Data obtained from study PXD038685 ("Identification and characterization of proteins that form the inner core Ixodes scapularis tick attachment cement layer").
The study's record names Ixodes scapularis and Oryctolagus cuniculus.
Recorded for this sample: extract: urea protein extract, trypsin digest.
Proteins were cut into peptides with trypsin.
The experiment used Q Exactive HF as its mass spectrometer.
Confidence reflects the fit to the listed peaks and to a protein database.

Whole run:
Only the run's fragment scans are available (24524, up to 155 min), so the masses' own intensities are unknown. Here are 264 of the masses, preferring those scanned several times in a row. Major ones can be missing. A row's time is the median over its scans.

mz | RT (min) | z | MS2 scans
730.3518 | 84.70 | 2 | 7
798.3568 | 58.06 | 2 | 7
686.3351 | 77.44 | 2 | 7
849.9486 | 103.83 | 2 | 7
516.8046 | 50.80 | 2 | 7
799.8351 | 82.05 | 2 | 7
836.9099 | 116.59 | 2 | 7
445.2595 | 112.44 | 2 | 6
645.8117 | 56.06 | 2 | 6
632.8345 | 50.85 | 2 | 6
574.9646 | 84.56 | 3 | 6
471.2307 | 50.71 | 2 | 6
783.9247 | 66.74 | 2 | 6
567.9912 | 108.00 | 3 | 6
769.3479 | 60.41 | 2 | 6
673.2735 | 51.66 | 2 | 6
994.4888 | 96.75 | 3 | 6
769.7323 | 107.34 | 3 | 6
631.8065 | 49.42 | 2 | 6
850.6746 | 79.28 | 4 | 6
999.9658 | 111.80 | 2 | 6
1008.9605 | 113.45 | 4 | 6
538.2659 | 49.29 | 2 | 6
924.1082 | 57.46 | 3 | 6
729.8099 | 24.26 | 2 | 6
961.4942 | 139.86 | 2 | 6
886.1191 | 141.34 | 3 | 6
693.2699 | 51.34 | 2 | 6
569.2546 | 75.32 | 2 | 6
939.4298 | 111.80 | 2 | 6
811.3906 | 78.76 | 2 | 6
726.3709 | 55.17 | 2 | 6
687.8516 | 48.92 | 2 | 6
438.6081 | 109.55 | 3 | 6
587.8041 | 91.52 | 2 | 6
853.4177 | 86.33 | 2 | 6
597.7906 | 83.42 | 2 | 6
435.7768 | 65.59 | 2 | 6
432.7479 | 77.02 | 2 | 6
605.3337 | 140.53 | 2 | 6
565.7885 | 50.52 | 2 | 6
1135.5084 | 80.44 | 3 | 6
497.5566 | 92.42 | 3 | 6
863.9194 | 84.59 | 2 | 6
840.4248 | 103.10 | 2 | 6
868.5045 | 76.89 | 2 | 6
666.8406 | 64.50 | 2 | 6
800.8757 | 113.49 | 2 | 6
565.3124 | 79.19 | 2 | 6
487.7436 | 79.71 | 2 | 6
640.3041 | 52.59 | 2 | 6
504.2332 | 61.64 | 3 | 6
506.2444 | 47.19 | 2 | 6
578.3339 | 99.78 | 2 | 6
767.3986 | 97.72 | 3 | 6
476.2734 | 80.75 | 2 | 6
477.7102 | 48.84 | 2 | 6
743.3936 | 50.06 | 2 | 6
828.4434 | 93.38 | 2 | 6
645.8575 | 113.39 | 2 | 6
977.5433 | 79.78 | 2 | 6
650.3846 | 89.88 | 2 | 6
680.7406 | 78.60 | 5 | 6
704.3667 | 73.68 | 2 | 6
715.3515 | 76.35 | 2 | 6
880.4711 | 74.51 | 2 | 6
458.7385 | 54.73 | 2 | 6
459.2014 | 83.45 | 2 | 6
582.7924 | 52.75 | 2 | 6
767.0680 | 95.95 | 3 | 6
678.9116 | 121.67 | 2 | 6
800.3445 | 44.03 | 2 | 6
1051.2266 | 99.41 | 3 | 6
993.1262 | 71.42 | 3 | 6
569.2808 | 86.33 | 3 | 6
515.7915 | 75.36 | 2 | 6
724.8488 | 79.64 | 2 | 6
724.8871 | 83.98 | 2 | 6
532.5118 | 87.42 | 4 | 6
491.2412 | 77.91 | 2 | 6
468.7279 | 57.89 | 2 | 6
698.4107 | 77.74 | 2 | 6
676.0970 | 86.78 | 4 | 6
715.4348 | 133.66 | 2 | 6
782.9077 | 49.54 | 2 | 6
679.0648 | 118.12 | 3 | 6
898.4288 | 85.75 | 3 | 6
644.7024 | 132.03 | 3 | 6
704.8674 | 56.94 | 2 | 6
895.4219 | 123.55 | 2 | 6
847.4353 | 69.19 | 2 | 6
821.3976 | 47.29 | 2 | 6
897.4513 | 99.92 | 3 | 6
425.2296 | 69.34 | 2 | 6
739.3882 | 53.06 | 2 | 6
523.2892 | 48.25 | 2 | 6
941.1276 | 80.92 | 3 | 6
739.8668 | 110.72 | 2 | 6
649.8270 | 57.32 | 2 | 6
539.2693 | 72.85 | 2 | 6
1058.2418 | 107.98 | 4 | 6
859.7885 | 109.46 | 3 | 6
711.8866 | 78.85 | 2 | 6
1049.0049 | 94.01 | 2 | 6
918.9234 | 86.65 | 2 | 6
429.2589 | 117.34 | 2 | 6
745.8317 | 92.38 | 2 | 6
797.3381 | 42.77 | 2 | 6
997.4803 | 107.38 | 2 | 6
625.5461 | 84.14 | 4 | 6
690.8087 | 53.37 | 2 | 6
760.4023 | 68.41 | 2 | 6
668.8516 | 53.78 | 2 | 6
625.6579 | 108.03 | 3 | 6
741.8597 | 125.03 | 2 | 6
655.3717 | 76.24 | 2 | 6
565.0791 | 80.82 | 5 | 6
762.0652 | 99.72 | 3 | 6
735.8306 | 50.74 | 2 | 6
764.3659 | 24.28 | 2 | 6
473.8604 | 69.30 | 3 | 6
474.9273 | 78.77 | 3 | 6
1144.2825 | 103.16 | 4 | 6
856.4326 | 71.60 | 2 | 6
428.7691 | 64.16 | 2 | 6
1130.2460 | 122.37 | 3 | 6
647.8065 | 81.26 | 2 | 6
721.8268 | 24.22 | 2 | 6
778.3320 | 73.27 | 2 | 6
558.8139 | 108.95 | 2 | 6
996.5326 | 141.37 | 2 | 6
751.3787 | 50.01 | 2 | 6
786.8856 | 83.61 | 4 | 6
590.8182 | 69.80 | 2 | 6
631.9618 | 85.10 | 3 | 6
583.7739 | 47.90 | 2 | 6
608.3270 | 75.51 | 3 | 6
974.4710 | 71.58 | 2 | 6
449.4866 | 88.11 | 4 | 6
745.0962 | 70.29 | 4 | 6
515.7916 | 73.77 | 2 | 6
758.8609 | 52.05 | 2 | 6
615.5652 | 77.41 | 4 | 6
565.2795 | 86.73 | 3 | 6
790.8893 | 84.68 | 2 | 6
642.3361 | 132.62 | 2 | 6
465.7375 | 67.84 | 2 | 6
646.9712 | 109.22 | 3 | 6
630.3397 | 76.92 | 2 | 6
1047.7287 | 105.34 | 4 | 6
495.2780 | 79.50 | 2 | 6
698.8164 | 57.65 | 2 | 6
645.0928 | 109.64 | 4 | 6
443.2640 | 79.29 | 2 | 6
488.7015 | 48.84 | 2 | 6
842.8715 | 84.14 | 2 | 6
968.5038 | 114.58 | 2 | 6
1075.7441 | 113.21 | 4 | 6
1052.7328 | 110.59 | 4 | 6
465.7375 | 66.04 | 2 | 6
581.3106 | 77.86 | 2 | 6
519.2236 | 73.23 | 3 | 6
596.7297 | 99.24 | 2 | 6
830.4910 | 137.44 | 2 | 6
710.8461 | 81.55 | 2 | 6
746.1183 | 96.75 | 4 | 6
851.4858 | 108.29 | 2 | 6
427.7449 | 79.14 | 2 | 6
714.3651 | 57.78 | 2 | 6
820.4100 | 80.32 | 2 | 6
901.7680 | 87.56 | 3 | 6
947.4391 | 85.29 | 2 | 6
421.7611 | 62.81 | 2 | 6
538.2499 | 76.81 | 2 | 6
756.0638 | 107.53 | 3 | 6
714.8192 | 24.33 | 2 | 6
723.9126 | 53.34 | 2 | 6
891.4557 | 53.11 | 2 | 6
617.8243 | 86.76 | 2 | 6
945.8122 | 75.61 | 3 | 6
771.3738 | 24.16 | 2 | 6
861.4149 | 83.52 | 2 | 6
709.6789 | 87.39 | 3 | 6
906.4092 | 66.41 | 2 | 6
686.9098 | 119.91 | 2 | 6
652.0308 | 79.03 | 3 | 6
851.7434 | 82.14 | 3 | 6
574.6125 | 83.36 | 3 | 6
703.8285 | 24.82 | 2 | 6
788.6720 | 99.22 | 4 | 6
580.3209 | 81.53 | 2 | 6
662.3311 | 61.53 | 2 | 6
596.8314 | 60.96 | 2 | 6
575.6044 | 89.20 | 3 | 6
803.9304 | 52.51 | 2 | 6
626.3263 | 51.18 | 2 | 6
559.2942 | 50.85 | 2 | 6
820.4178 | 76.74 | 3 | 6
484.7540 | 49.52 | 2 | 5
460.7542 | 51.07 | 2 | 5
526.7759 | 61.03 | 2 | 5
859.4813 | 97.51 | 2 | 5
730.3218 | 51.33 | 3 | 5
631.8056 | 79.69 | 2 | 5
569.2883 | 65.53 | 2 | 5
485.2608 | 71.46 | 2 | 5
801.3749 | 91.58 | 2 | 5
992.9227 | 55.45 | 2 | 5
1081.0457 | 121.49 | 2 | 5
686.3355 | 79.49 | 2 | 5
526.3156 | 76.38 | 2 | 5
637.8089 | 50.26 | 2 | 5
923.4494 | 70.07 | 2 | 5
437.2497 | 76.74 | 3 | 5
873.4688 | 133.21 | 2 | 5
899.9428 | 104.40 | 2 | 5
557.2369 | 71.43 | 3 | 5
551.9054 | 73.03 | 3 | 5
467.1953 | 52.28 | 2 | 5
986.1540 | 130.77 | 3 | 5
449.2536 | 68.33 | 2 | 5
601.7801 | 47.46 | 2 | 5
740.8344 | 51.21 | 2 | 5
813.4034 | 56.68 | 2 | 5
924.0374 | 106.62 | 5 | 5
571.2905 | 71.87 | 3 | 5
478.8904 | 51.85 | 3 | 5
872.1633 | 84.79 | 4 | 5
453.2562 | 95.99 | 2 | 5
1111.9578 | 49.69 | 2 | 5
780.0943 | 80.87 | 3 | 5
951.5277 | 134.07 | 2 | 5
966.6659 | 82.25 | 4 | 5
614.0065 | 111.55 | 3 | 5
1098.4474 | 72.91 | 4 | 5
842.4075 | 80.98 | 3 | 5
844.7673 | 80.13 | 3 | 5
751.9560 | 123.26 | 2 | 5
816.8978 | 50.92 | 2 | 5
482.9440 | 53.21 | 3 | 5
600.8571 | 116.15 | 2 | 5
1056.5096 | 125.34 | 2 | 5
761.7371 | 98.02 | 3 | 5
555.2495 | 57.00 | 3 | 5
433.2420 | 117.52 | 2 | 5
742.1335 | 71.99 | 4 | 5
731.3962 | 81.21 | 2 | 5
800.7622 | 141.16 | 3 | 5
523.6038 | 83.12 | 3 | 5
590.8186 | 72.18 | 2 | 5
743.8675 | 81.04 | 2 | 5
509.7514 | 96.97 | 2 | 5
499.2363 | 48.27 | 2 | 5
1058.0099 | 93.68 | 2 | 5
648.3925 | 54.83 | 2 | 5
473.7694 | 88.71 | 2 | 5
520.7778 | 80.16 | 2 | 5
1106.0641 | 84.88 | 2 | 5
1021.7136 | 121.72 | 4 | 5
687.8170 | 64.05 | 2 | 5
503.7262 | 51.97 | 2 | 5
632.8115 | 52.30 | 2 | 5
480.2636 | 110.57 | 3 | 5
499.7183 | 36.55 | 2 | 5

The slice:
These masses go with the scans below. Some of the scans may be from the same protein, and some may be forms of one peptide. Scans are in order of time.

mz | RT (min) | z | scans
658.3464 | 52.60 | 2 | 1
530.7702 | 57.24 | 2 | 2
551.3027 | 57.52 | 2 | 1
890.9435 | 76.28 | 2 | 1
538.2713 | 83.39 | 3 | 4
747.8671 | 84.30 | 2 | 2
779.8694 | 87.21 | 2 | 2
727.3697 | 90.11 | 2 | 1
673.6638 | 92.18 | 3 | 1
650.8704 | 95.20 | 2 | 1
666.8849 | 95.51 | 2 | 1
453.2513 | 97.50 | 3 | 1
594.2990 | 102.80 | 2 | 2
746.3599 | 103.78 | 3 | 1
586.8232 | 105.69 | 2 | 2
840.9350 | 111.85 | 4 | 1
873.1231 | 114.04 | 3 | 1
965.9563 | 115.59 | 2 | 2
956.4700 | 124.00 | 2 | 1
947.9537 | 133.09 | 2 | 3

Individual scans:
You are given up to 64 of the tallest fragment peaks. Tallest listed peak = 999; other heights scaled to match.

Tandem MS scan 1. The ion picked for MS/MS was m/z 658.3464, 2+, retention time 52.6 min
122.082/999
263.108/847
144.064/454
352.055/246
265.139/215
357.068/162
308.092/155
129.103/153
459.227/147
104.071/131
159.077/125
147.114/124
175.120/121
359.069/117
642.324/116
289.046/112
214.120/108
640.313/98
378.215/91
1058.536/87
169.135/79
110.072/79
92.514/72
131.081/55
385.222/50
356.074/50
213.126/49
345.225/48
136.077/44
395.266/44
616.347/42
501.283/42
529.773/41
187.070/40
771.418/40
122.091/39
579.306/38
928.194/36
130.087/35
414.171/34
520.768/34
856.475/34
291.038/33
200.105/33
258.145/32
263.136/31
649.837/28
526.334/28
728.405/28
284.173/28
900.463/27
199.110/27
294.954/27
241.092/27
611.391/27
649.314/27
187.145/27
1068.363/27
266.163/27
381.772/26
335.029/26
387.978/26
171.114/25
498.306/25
Assigned peaks: y1-H2O 129.103; b2 159.077; y1 147.114; y9 1058.536; immonium H 110.072; a2 131.081; y3 385.222; y9++ 529.773; y6 771.418; y10++ 579.306; y1-NH3 130.087; y9-H2O++ 520.768; b3 258.145; y2 284.173; y7 900.463; y5 611.391; y2-H2O 266.163; y4 498.306
Best match: SAVGTEC(+57.02)IITHK, 0.90

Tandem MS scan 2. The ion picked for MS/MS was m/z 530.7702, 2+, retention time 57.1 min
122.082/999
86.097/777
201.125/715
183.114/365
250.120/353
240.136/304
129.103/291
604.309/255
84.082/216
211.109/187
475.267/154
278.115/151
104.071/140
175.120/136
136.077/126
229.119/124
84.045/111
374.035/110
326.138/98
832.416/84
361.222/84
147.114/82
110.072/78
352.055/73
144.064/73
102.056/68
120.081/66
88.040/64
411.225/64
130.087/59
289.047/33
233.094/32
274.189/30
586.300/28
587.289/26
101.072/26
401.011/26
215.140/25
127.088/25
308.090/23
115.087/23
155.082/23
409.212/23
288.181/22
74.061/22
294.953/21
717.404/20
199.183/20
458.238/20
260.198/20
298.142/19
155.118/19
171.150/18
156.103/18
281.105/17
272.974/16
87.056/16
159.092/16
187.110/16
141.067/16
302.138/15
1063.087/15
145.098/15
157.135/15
Assigned peaks: immonium L/I 86.097; a2 201.125; y5 604.309; b2-H2O 211.109; y4 475.267; y1 175.120; b2 229.119; immonium E-H2O 84.045; b3-H2O 326.138; y7 832.416; y3 361.222; a1 102.056; immonium D 88.040; y2 274.189; y5-H2O 586.300; y4-NH3 458.238; immonium N 87.056
Best match: EVDIENSVR, 0.99

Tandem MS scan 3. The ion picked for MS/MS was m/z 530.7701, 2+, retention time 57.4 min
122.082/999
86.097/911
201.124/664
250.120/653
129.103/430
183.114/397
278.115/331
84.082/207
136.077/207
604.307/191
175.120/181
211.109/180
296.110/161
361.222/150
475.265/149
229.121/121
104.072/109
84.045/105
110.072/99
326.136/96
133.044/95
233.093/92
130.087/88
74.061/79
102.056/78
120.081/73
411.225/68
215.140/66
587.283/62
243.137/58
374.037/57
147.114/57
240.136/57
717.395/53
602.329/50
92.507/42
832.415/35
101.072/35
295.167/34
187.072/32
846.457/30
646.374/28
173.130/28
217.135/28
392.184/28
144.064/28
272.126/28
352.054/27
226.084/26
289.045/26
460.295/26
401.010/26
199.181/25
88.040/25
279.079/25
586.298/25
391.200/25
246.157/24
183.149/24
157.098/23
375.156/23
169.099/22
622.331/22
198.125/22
The same precursor as scan 2 and at about the same time. Recurring here: scan 2's b2, y1, y3, y4, y5 and y7.
Assigned peaks: immonium L/I 86.097; a2 201.124; y5 604.307; y1 175.120; b2-H2O 211.109; y3 361.222; y4 475.265; b2 229.121; immonium E-H2O 84.045; b3-H2O 326.136; a1 102.056; y5-NH3 587.283; y6 717.395; y7 832.415; immonium D 88.040; y5-H2O 586.298
Best match: EVDIENSVR, 0.99

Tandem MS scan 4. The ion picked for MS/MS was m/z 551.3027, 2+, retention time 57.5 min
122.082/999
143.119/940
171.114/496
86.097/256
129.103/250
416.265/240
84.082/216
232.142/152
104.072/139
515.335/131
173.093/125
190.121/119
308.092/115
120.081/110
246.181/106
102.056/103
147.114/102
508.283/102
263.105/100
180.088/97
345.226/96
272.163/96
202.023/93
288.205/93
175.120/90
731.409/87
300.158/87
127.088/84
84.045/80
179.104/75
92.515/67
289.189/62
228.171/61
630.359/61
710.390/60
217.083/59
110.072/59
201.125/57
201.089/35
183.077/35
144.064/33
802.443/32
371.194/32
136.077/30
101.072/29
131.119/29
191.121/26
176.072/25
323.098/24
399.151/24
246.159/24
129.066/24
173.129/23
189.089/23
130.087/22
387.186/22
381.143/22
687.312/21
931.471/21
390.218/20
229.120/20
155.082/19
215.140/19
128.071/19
Assigned peaks: a2 143.119; b2 171.114; immonium L/I 86.097; y4 416.265; y2 232.142; y5 515.335; internal AT 173.093; immonium E 102.056; y3 345.226; a3 272.163; y1 175.120; y7 731.409; b3 300.158; immonium E-H2O 84.045; y6 630.359; internal TD 217.083; internal VE-CO 201.125; internal EA 201.089; internal EA-H2O 183.077; y8 802.443; b4 371.194; internal TD-CO 189.089; internal VE 229.120; internal AT-H2O 155.082
Best match: AVEATDVAIGR, 0.99

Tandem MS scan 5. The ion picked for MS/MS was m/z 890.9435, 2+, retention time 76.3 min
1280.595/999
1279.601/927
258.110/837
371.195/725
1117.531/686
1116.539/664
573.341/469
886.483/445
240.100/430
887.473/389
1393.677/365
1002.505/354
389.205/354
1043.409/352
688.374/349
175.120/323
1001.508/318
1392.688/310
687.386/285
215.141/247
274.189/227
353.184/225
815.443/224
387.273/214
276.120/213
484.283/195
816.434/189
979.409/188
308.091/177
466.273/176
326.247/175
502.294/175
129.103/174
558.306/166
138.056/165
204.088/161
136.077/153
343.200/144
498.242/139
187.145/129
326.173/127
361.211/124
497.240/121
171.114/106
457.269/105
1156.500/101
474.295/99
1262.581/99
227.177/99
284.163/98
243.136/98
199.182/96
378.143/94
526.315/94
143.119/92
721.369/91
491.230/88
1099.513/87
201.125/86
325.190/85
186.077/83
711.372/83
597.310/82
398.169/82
Assigned peaks: y11 iso1 1280.595; y11 1279.601; b3-H2O 258.110; b4-H2O 371.195; y10 1116.539; y5 573.341; y8 886.483; y9 iso1 1002.505; b4 389.205; y1 175.120; y9 1001.508; y12 1392.688; y6 687.386; internal TL 215.141; y2 274.189; y7 815.443; y3 387.273; b3 276.120; b5-H2O 484.283; b5 502.294; immonium Y 136.077; internal TL-CO 187.145; a4 361.211; a5 474.295; y11-NH3 1262.581; internal LL 227.177; internal EI 243.136; internal LL-CO 199.182; y10-NH3 1099.513
Best match: SSTLLYDDAQNGEIVR, 0.99

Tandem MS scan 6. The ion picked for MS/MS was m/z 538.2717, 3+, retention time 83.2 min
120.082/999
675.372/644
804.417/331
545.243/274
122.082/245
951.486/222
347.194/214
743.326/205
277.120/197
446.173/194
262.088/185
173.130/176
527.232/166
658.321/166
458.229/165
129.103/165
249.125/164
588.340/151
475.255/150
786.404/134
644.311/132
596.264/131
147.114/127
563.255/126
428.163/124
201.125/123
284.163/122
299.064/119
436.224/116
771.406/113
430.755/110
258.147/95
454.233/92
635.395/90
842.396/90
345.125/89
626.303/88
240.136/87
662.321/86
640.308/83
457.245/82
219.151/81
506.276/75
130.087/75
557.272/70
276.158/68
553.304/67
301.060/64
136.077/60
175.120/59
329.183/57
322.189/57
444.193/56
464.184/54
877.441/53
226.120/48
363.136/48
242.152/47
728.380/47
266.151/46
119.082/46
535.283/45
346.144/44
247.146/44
Assigned peaks: immonium F 120.082; y5 743.326; b6 658.321; y4 596.264; b7 771.406; y6 842.396; b6-H2O 640.308; b5 557.272; y1 175.120; y2 322.189
Best match: IRDGDTIVFC(+57.02)NFR, 0.99

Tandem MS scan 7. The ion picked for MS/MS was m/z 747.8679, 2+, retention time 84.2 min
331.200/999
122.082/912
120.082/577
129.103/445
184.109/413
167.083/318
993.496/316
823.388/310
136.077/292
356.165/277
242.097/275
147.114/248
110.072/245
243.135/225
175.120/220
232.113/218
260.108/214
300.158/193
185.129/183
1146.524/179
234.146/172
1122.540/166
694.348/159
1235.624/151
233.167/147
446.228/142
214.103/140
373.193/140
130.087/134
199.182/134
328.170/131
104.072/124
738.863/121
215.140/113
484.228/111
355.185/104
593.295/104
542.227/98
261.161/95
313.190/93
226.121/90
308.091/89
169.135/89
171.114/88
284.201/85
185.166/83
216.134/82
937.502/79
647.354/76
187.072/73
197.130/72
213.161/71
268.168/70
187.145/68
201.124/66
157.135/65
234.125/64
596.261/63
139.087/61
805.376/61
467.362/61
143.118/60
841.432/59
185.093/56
Assigned peaks: -
Best match: unknown

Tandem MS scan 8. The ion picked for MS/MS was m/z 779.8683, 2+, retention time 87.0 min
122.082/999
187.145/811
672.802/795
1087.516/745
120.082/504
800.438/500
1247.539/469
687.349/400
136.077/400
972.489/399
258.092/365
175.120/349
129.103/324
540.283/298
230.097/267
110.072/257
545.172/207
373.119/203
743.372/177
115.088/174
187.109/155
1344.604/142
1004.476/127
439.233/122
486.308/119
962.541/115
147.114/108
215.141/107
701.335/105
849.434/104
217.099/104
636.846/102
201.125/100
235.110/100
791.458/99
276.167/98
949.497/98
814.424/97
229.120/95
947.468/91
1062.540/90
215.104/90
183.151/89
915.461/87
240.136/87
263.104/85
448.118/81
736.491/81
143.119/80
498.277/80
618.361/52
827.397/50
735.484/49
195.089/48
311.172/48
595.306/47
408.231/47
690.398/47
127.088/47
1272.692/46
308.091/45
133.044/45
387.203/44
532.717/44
Assigned peaks: a2 187.145; y11++ 672.802; y9 1087.516; immonium F 120.082; y6 800.438; y10 1247.539; y5 687.349; immonium Y 136.077; y8 972.489; internal PC(+57.02) 258.092; y1 175.120; y4 540.283; internal PC(+57.02)-CO 230.097; internal PC(+57.02)DGD 545.172; internal PC(+57.02)D 373.119; y11 1344.604; y3 439.233; b2 215.141; internal DL-CO 201.125; y2 276.167; internal DL 229.120; y7 915.461; internal C(+57.02)DGD 448.118; immonium C(cam) 133.044
Best match: TIPC(+57.02)DGDLFTYTR, 0.99

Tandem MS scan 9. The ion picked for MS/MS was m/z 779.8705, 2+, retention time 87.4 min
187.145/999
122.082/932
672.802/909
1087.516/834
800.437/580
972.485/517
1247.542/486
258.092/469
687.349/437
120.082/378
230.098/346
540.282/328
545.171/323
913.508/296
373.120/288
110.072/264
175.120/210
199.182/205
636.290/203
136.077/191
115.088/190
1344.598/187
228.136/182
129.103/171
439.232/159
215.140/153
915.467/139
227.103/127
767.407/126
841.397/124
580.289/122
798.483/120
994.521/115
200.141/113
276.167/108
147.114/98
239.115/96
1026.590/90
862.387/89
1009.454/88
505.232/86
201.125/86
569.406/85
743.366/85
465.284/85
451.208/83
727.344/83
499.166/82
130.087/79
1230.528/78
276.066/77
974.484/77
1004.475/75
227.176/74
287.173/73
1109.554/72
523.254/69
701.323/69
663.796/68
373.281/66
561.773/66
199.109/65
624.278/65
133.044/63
The same precursor as scan 8 and at about the same time. Shared peaks include that scan's y5, y6, y7, y8, y9, y10, y11 and y11++.
Assigned peaks: a2 187.145; y11++ 672.802; y9 1087.516; y6 800.437; y8 972.485; y10 1247.542; internal PC(+57.02) 258.092; y5 687.349; immonium F 120.082; internal PC(+57.02)-CO 230.098; y4 540.282; internal PC(+57.02)DGD 545.171; internal PC(+57.02)D 373.120; y1 175.120; immonium Y 136.077; y11 1344.598; y3 439.232; b2 215.140; y7 915.467; y2 276.167; y10-NH3 1230.528; internal C(+57.02)D 276.066; y4-NH3 523.254; y11-H2O++ 663.796; y10++ 624.278; immonium C(cam) 133.044
Best match: TIPC(+57.02)DGDLFTYTR, 0.99

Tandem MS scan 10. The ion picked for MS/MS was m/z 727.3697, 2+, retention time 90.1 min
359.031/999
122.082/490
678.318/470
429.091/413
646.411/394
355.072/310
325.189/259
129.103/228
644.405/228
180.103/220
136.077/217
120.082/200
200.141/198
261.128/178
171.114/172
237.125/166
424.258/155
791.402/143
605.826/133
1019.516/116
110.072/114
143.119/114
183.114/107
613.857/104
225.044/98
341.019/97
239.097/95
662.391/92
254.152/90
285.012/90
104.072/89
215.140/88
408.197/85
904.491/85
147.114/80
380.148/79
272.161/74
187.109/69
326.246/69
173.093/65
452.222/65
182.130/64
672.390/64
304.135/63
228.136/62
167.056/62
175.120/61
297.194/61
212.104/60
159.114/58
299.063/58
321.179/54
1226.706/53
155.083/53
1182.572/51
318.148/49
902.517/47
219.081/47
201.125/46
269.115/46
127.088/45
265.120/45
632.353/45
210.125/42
Assigned peaks: y6 678.318; y1-H2O 129.103; immonium Y 136.077; b2 171.114; y7 791.402; y9 1019.516; a2 143.119; b3-H2O 254.152; y8 904.491; y1 147.114; b3 272.161; y4 452.222; y3 321.179; y10 1182.572
Best match: VATYDLLPEMSSK, 0.99

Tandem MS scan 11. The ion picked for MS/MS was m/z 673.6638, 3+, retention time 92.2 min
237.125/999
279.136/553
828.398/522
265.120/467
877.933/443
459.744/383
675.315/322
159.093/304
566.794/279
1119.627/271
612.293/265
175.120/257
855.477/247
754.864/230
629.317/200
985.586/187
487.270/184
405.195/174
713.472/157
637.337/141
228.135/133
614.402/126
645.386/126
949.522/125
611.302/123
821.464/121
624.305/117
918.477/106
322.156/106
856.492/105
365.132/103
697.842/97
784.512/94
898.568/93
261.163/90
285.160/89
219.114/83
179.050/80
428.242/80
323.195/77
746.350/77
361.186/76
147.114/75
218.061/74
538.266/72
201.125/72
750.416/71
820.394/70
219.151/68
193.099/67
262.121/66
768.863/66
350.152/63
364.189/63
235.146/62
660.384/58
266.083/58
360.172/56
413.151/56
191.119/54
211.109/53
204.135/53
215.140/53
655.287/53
Assigned peaks: a2 237.125; y14++ 828.398; b2 265.120; y15++ 877.933; y8++ 459.744; y10++ 566.794; y1 175.120; y13++ 754.864; y5 645.386; y11++ 624.305; y8 918.477; y12++ 697.842; y3-NH3 428.242; y5++ 323.195; y13-NH3++ 746.350; internal IS 201.125; internal FN 262.121; b3 364.189
Best match: TYVFNFDVDTGDISNRR, 0.99

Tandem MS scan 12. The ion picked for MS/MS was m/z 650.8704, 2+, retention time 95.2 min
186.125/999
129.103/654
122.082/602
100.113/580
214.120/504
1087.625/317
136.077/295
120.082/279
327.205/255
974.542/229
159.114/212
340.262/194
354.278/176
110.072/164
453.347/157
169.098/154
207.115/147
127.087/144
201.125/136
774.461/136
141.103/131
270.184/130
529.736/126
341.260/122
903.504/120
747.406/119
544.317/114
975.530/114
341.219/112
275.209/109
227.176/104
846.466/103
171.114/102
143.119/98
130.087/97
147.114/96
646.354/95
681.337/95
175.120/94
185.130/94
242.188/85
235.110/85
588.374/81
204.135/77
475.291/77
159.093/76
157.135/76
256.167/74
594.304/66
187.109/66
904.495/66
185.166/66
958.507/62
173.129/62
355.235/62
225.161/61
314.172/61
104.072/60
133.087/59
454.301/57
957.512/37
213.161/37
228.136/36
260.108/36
Assigned peaks: a2 186.125; y1-H2O 129.103; b2 214.120; y9 1087.625; b3 327.205; y8 974.542; y6 774.461; y7 903.504; y9++ 544.317; y2 275.209; y1-NH3 130.087; y1 147.114; y5 588.374; y4 475.291; immonium W 159.093; internal LAE 314.172; y8-NH3 957.512
Best match: NVLAEWLAEKK, 0.99
Likely interfering peptide: GLVALVTGGASGLGK (2+, m/z 650.39): b2 171.114; y2 204.135; b3 270.184; b4 341.219; y8 646.354; y9 747.406

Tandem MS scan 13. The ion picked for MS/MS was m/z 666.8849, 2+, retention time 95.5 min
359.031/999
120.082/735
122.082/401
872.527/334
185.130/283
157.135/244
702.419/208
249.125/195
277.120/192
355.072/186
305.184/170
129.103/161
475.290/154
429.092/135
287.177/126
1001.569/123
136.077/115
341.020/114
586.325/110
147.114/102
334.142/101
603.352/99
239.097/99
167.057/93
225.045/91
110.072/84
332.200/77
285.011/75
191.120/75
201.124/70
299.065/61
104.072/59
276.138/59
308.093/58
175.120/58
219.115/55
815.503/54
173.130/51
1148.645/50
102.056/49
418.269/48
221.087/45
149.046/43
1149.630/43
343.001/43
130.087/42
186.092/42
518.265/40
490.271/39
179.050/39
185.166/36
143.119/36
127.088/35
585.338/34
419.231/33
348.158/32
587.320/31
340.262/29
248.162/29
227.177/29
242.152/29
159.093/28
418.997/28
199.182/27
Assigned peaks: immonium F 120.082; y9 872.527; b2 185.130; a2 157.135; y7 702.419; internal FE-CO 249.125; internal FE 277.120; y3 305.184; y1-H2O 129.103; y5 475.290; y3-H2O 287.177; y10 1001.569; y6-NH3 586.325; y1 147.114; internal FEG 334.142; y6 603.352; b3 332.200; internal AF-CO 191.120; internal AF 219.115; y8 815.503; y11 1148.645; immonium E 102.056; y4 418.269; y1-NH3 130.087; b5 518.265; a5 490.271; y6-H2O 585.338; internal AFE 348.158; y2 248.162
Best match: IAFEGLVQGIGTK, 0.99

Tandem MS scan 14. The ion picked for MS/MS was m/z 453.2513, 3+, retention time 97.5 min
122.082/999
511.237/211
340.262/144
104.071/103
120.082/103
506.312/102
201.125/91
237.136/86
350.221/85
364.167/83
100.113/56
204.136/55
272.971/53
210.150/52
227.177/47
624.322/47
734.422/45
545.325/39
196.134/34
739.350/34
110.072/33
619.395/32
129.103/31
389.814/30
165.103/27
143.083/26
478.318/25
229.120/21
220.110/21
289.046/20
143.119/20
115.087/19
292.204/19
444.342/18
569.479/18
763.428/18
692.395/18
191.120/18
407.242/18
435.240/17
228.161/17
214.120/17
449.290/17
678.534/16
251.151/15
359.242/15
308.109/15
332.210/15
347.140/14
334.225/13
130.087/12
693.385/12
Assigned peaks: y4 511.237; immonium F 120.082; b5 506.312; b2 237.136; b3 350.221; y3 364.167; y2 204.136; y5 624.322; b7 734.422; y6 739.350; immonium H 110.072; b6 619.395; y1-H2O 129.103; a5 478.318; internal HLVG 407.242; b4 449.290; b3-H2O 332.210; y3-NH3 347.140; y1-NH3 130.087
Best match: VHLVGIDIFC(+57.02)GK, 0.99

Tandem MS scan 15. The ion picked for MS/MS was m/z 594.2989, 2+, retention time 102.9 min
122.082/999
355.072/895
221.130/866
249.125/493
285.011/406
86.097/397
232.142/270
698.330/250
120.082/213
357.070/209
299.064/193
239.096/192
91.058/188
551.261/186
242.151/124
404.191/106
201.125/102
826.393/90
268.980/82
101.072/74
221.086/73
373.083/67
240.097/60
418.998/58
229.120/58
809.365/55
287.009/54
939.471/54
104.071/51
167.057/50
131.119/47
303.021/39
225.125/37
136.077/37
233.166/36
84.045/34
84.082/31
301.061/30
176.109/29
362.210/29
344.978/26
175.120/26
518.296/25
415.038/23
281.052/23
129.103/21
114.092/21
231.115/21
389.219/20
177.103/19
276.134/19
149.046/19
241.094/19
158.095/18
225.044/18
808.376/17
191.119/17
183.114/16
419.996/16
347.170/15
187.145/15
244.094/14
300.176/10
Assigned peaks: a2 221.130; b2 249.125; immonium L/I 86.097; y2 232.142; y6 698.330; immonium F 120.082; y5 551.261; internal IQ 242.151; y4 404.191; y7 826.393; immonium Q 101.072; y7-NH3 809.365; y8 939.471; immonium Q-NH3 84.045; b3 362.210; y1 175.120; b2-H2O 231.115; internal FIQ 389.219; y5++ 276.134; y1-NH3 158.095; y7-H2O 808.376; y3 347.170
Best match: TFIQFFGDGR, 0.99

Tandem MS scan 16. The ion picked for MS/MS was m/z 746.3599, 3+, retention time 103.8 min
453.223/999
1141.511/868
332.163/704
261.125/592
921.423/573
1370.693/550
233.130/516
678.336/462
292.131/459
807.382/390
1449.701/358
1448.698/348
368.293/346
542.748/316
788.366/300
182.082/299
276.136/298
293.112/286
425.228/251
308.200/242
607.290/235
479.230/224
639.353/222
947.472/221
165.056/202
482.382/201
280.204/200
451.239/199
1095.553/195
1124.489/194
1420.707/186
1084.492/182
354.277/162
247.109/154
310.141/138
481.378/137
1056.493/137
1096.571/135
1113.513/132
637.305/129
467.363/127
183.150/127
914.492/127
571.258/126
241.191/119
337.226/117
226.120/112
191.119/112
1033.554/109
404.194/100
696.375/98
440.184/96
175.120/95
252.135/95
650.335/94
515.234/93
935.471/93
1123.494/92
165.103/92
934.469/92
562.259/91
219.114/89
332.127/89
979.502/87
Assigned peaks: y11++ 678.336; b2-H2O 226.120; y1 175.120; y8-NH3 979.502
Best match: DKSQSM(+15.99)TSVMEALHRESQR selected as M+1, 0.25

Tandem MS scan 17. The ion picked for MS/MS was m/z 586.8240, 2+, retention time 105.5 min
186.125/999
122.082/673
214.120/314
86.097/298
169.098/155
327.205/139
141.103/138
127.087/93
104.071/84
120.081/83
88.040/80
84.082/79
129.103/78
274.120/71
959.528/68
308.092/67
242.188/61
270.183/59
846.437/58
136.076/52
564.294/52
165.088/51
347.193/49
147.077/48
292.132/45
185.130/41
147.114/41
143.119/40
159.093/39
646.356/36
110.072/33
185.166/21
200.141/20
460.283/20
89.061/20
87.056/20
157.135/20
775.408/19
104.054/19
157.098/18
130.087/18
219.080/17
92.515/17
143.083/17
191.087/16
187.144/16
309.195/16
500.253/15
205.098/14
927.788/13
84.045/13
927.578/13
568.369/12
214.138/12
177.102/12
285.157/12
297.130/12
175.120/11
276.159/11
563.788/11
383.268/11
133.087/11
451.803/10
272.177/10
Against scan 12, the neutral mass is about 128.09 Da lighter. Shared peaks include scan 12's b2, b3 and y1. Moved by the same mass: scan 12's y4 to 347.193 (y3 here), y5 to 460.283 (y4 here), y6 to 646.356 (y5 here), y7 to 775.408 (y6 here), y8 to 846.437 (y7 here).
Assigned peaks: a2 186.125; b2 214.120; immonium L/I 86.097; b3 327.205; immonium K-NH3 84.082; y1-H2O 129.103; y8 959.528; y7 846.437; y3 347.193; internal LA 185.130; y1 147.114; immonium W 159.093; y5 646.356; y4 460.283; a1 87.056; internal LA-CO 157.135; y6 775.408; y1-NH3 130.087; b3-H2O 309.195; internal LAEW 500.253; immonium E-H2O 84.045; y2 276.159
Best match: NVLAEWLAEK, 0.99

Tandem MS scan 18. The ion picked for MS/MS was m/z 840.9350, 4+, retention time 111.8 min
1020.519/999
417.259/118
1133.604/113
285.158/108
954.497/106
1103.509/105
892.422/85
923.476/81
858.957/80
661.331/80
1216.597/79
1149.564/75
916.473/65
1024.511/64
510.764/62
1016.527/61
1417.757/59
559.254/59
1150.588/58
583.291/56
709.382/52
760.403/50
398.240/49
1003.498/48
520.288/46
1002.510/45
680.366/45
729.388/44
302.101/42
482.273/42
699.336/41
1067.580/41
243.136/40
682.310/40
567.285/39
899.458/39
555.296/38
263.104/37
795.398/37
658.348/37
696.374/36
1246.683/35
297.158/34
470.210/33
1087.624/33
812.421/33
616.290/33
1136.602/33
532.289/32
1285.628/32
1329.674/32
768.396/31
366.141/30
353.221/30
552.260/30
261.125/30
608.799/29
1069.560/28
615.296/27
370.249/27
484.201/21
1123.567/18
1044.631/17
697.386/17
Assigned peaks: y8 1020.519; y3 417.259; y9 1133.604; internal IGN 285.158; b10 1103.509; y7 923.476; y15++ 858.957; y5 661.331; b11 1216.597; y16++ 916.473; y8++ 510.764; y18++ 1016.527; y12 1417.757; b5 559.254; y12++ 709.382; y6 760.403; internal IGNL 398.240; y8-NH3 1003.498; y8-H2O 1002.510; internal DGE 302.101; internal PQAGK 482.273; internal EI 243.136; b2 263.104; y10 1246.683; internal PQA 297.158; b4-H2O 470.210; y4 532.289; b12 1329.674; b10++ 552.260; internal PY 261.125; b11++ 608.799
Best match: FDPQAGKETEIISLDGEIGNLIPYVEDNRK, 0.99

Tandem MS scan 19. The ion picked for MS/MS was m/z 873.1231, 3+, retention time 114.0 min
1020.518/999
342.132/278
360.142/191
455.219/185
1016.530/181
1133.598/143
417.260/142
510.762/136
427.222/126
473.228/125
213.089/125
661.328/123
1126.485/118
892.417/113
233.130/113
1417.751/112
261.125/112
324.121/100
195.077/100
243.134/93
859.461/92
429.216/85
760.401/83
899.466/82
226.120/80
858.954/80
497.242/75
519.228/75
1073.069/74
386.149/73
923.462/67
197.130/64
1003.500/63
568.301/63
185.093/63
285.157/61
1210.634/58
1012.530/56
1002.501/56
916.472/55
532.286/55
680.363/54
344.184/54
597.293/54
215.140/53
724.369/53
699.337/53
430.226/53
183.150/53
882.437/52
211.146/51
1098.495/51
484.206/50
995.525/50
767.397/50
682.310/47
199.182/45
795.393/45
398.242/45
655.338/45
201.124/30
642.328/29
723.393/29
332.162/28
Relative to scan 18, the neutral mass is about 743.36 Da lighter. Recurring here: that scan's y7, y8, y8++, y9, y12, y15++, y16++ and y18++. Moved by the same mass: scan 18's b10 to 360.142 (b3 here), b11 to 473.228 (b4 here).
Assigned peaks: y8 1020.518; b3-H2O 342.132; b3 360.142; b4-H2O 455.219; y18++ 1016.530; y9 1133.598; y3 417.260; y8++ 510.762; b4 473.228; b2-H2O 213.089; y5 661.328; internal PY-CO 233.130; y12 1417.751; internal PY 261.125; internal EI 243.134; y15++ iso1 859.461; y6 760.401; y15++ 858.954; y19++ 1073.069; y7 923.462; y8-NH3 1003.500; b5-H2O 568.301; internal IGN 285.157; y8-H2O 1002.501; y16++ 916.472; y4 532.286; internal TEI 344.184; internal EI-CO 215.140; internal IP-CO 183.150; internal IP 211.146; internal IGNL 398.242; b6-H2O 655.338; internal IS 201.124
Best match: ETEIISLDGEIGNLIPYVEDNRK, 0.99

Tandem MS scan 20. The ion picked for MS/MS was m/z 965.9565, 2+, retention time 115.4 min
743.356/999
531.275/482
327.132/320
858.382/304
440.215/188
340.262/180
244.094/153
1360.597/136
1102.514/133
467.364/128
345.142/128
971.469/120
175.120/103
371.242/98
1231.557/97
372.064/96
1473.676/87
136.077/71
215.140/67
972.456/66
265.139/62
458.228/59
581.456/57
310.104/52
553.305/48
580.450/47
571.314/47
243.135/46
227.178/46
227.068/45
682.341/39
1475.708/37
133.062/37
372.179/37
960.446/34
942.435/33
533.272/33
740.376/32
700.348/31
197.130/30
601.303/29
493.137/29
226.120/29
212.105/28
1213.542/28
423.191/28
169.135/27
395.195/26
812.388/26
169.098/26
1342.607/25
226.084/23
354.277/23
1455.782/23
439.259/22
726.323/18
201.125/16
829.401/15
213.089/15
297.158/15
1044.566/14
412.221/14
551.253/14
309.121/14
Assigned peaks: y6 743.356; y4 531.275; b3-H2O 327.132; y7 858.382; b4-H2O 440.215; b2 244.094; y11 1360.597; y9 1102.514; b3 345.142; y8 971.469; y1 175.120; y3 371.242; y10 1231.557; y12 1473.676; internal TL 215.140; b4 458.228; b5-H2O 553.305; b5 571.314; internal LE 243.135; internal LL 227.178; b2-NH3 227.068; b6-H2O 682.341; internal LEE 372.179; b8 960.446; b8-H2O 942.435; b6 700.348; internal PV 197.130; y10-H2O 1213.542; internal PV-CO 169.135; b2-H2O 226.084; y6-NH3 726.323; b7 829.401; internal DP 213.089
Best match: DQTLLEEMLDPDC(+57.02)PVR, 0.99

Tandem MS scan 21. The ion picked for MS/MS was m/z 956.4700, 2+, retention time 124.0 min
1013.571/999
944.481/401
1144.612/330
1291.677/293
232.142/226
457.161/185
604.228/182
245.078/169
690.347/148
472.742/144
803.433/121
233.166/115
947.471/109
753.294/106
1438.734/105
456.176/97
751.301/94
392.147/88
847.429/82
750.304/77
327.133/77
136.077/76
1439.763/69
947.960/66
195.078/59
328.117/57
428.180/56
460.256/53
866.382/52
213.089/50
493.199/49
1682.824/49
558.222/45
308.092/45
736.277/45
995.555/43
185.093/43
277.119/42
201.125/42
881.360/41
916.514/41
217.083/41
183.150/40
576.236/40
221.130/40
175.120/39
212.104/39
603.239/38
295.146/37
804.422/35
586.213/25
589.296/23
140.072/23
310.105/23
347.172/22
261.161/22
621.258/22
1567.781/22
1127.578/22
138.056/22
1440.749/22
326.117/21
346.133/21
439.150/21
Assigned peaks: y9 1013.571; y10 1144.612; y11 1291.677; y2 232.142; b4-NH3 457.161; b5-NH3 604.228; internal DE 245.078; y6 690.347; y7 803.433; parent-H2O++ 947.471; b4-H2O 456.176; b6-NH3 751.301; internal DEF 392.147; b3-H2O 327.133; parent-NH3++ 947.960; b3-NH3 328.117; y4 460.256; b2-NH3 213.089; internal TDEF 493.199; y14 1682.824; y9-H2O 995.555; internal EF 277.119; b7-H2O 881.360; y8 916.514; internal TD 217.083; y1 175.120; b2-H2O 212.104; b5-H2O 603.239; internal FF 295.146; y5 589.296; y3 347.172; b5 621.258; y13 1567.781; y10-NH3 1127.578
Best match: QTDEFFMPIITELDGR, 0.99

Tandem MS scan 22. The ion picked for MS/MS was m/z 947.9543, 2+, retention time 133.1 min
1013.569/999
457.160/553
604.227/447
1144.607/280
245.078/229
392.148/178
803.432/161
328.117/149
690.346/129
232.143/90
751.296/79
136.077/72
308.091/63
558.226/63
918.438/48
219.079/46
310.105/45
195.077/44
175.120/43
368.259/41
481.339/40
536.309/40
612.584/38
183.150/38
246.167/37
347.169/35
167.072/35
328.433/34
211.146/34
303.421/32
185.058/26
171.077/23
Relative to scan 21, the neutral mass is about 17.03 Da lighter. Shared peaks include that scan's y1, y2, y3, y6, y7, y9 and y10. Moved by the same mass: scan 21's b5 to 604.227.
Assigned peaks: y9 1013.569; b4 457.160; b5 604.227; y10 1144.607; internal DE 245.078; internal DEF 392.148; y7 803.432; b3 328.117; y6 690.346; y2 232.143; b6 751.296; b3-H2O 310.105; b2-H2O 195.077; y1 175.120; internal PI-CO 183.150; y3 347.169; internal PI 211.146
Best match: (-17.03)-QTDEFFMPIITELDGR, 0.99

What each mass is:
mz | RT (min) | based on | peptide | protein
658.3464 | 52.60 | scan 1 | SAVGTEC(+57.02)IITHK | Eukaryotic translation initiation factor 5A (Q4PM51)
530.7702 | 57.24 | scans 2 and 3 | EVDIENSVR | Senescence marker protein-30, putative (B7QF78)
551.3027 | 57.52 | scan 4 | AVEATDVAIGR | phosphoglycerate mutase (2,3-diphosphoglycerate-independent) (B7Q0R0)
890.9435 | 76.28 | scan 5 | SSTLLYDDAQNGEIVR | Senescence marker protein-30, putative (B7QF78)
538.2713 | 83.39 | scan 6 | IRDGDTIVFC(+57.02)NFR | phosphoglycerate mutase (2,3-diphosphoglycerate-independent) (B7Q0R0)
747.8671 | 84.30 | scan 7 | unlabelled | -
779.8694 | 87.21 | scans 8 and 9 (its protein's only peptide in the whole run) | TIPC(+57.02)DGDLFTYTR | Putative formyltetrahydrofolate dehydrogenase (A0A4D5S462) (rests on one peptide)
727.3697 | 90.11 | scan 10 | VATYDLLPEMSSK | phosphoglycerate mutase (2,3-diphosphoglycerate-independent) (B7Q0R0)
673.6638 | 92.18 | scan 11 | TYVFNFDVDTGDISNRR | Senescence marker protein-30, putative (B7QF78)
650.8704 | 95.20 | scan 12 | NVLAEWLAEKK | phosphoglycerate mutase (2,3-diphosphoglycerate-independent) (B7Q0R0)
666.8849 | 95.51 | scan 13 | IAFEGLVQGIGTK | phosphoglycerate mutase (2,3-diphosphoglycerate-independent) (B7Q0R0)
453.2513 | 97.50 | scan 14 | VHLVGIDIFC(+57.02)GK | Eukaryotic translation initiation factor 5A (Q4PM51)
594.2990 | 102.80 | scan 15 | TFIQFFGDGR | phosphoglycerate mutase (2,3-diphosphoglycerate-independent) (B7Q0R0)
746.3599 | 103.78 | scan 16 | DKSQSM(+15.99)TSVMEALHRESQR selected as M+1 (only a guess) | -
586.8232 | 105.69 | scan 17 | NVLAEWLAEK | phosphoglycerate mutase (2,3-diphosphoglycerate-independent) (B7Q0R0)
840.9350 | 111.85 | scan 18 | FDPQAGKETEIISLDGEIGNLIPYVEDNRK | Senescence marker protein-30, putative (B7QF78)
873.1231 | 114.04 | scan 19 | ETEIISLDGEIGNLIPYVEDNRK | Senescence marker protein-30, putative (B7QF78)
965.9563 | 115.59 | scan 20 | DQTLLEEMLDPDC(+57.02)PVR | Senescence marker protein-30, putative (B7QF78)
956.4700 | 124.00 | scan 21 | QTDEFFMPIITELDGR | phosphoglycerate mutase (2,3-diphosphoglycerate-independent) (B7Q0R0)
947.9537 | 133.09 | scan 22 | (-17.03)-QTDEFFMPIITELDGR | phosphoglycerate mutase (2,3-diphosphoglycerate-independent) (B7Q0R0)

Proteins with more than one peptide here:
- Scans 1 and 14: 2 peptides of Eukaryotic translation initiation factor 5A (8034622, Q4PM51). These scans cover residues 56-67 and 141-152 of its 155 residues.
- Scans 2, 3, 5, 11, 18, 19 and 20: 6 peptides of Senescence marker protein-30, putative (IscW_ISCW022359, B7QF78). These scans cover residues 242-287, 305-320, 342-350 and 395-411 of its 520 residues.
- Scans 4, 6, 10, 12, 13, 15, 17, 21 and 22: 8 peptides of phosphoglycerate mutase (2,3-diphosphoglycerate-independent) (8034180, B7Q0R0). These scans cover residues 143-152, 199-211, 233-261, 312-322, 362-374 and 414-424 of its 510 residues.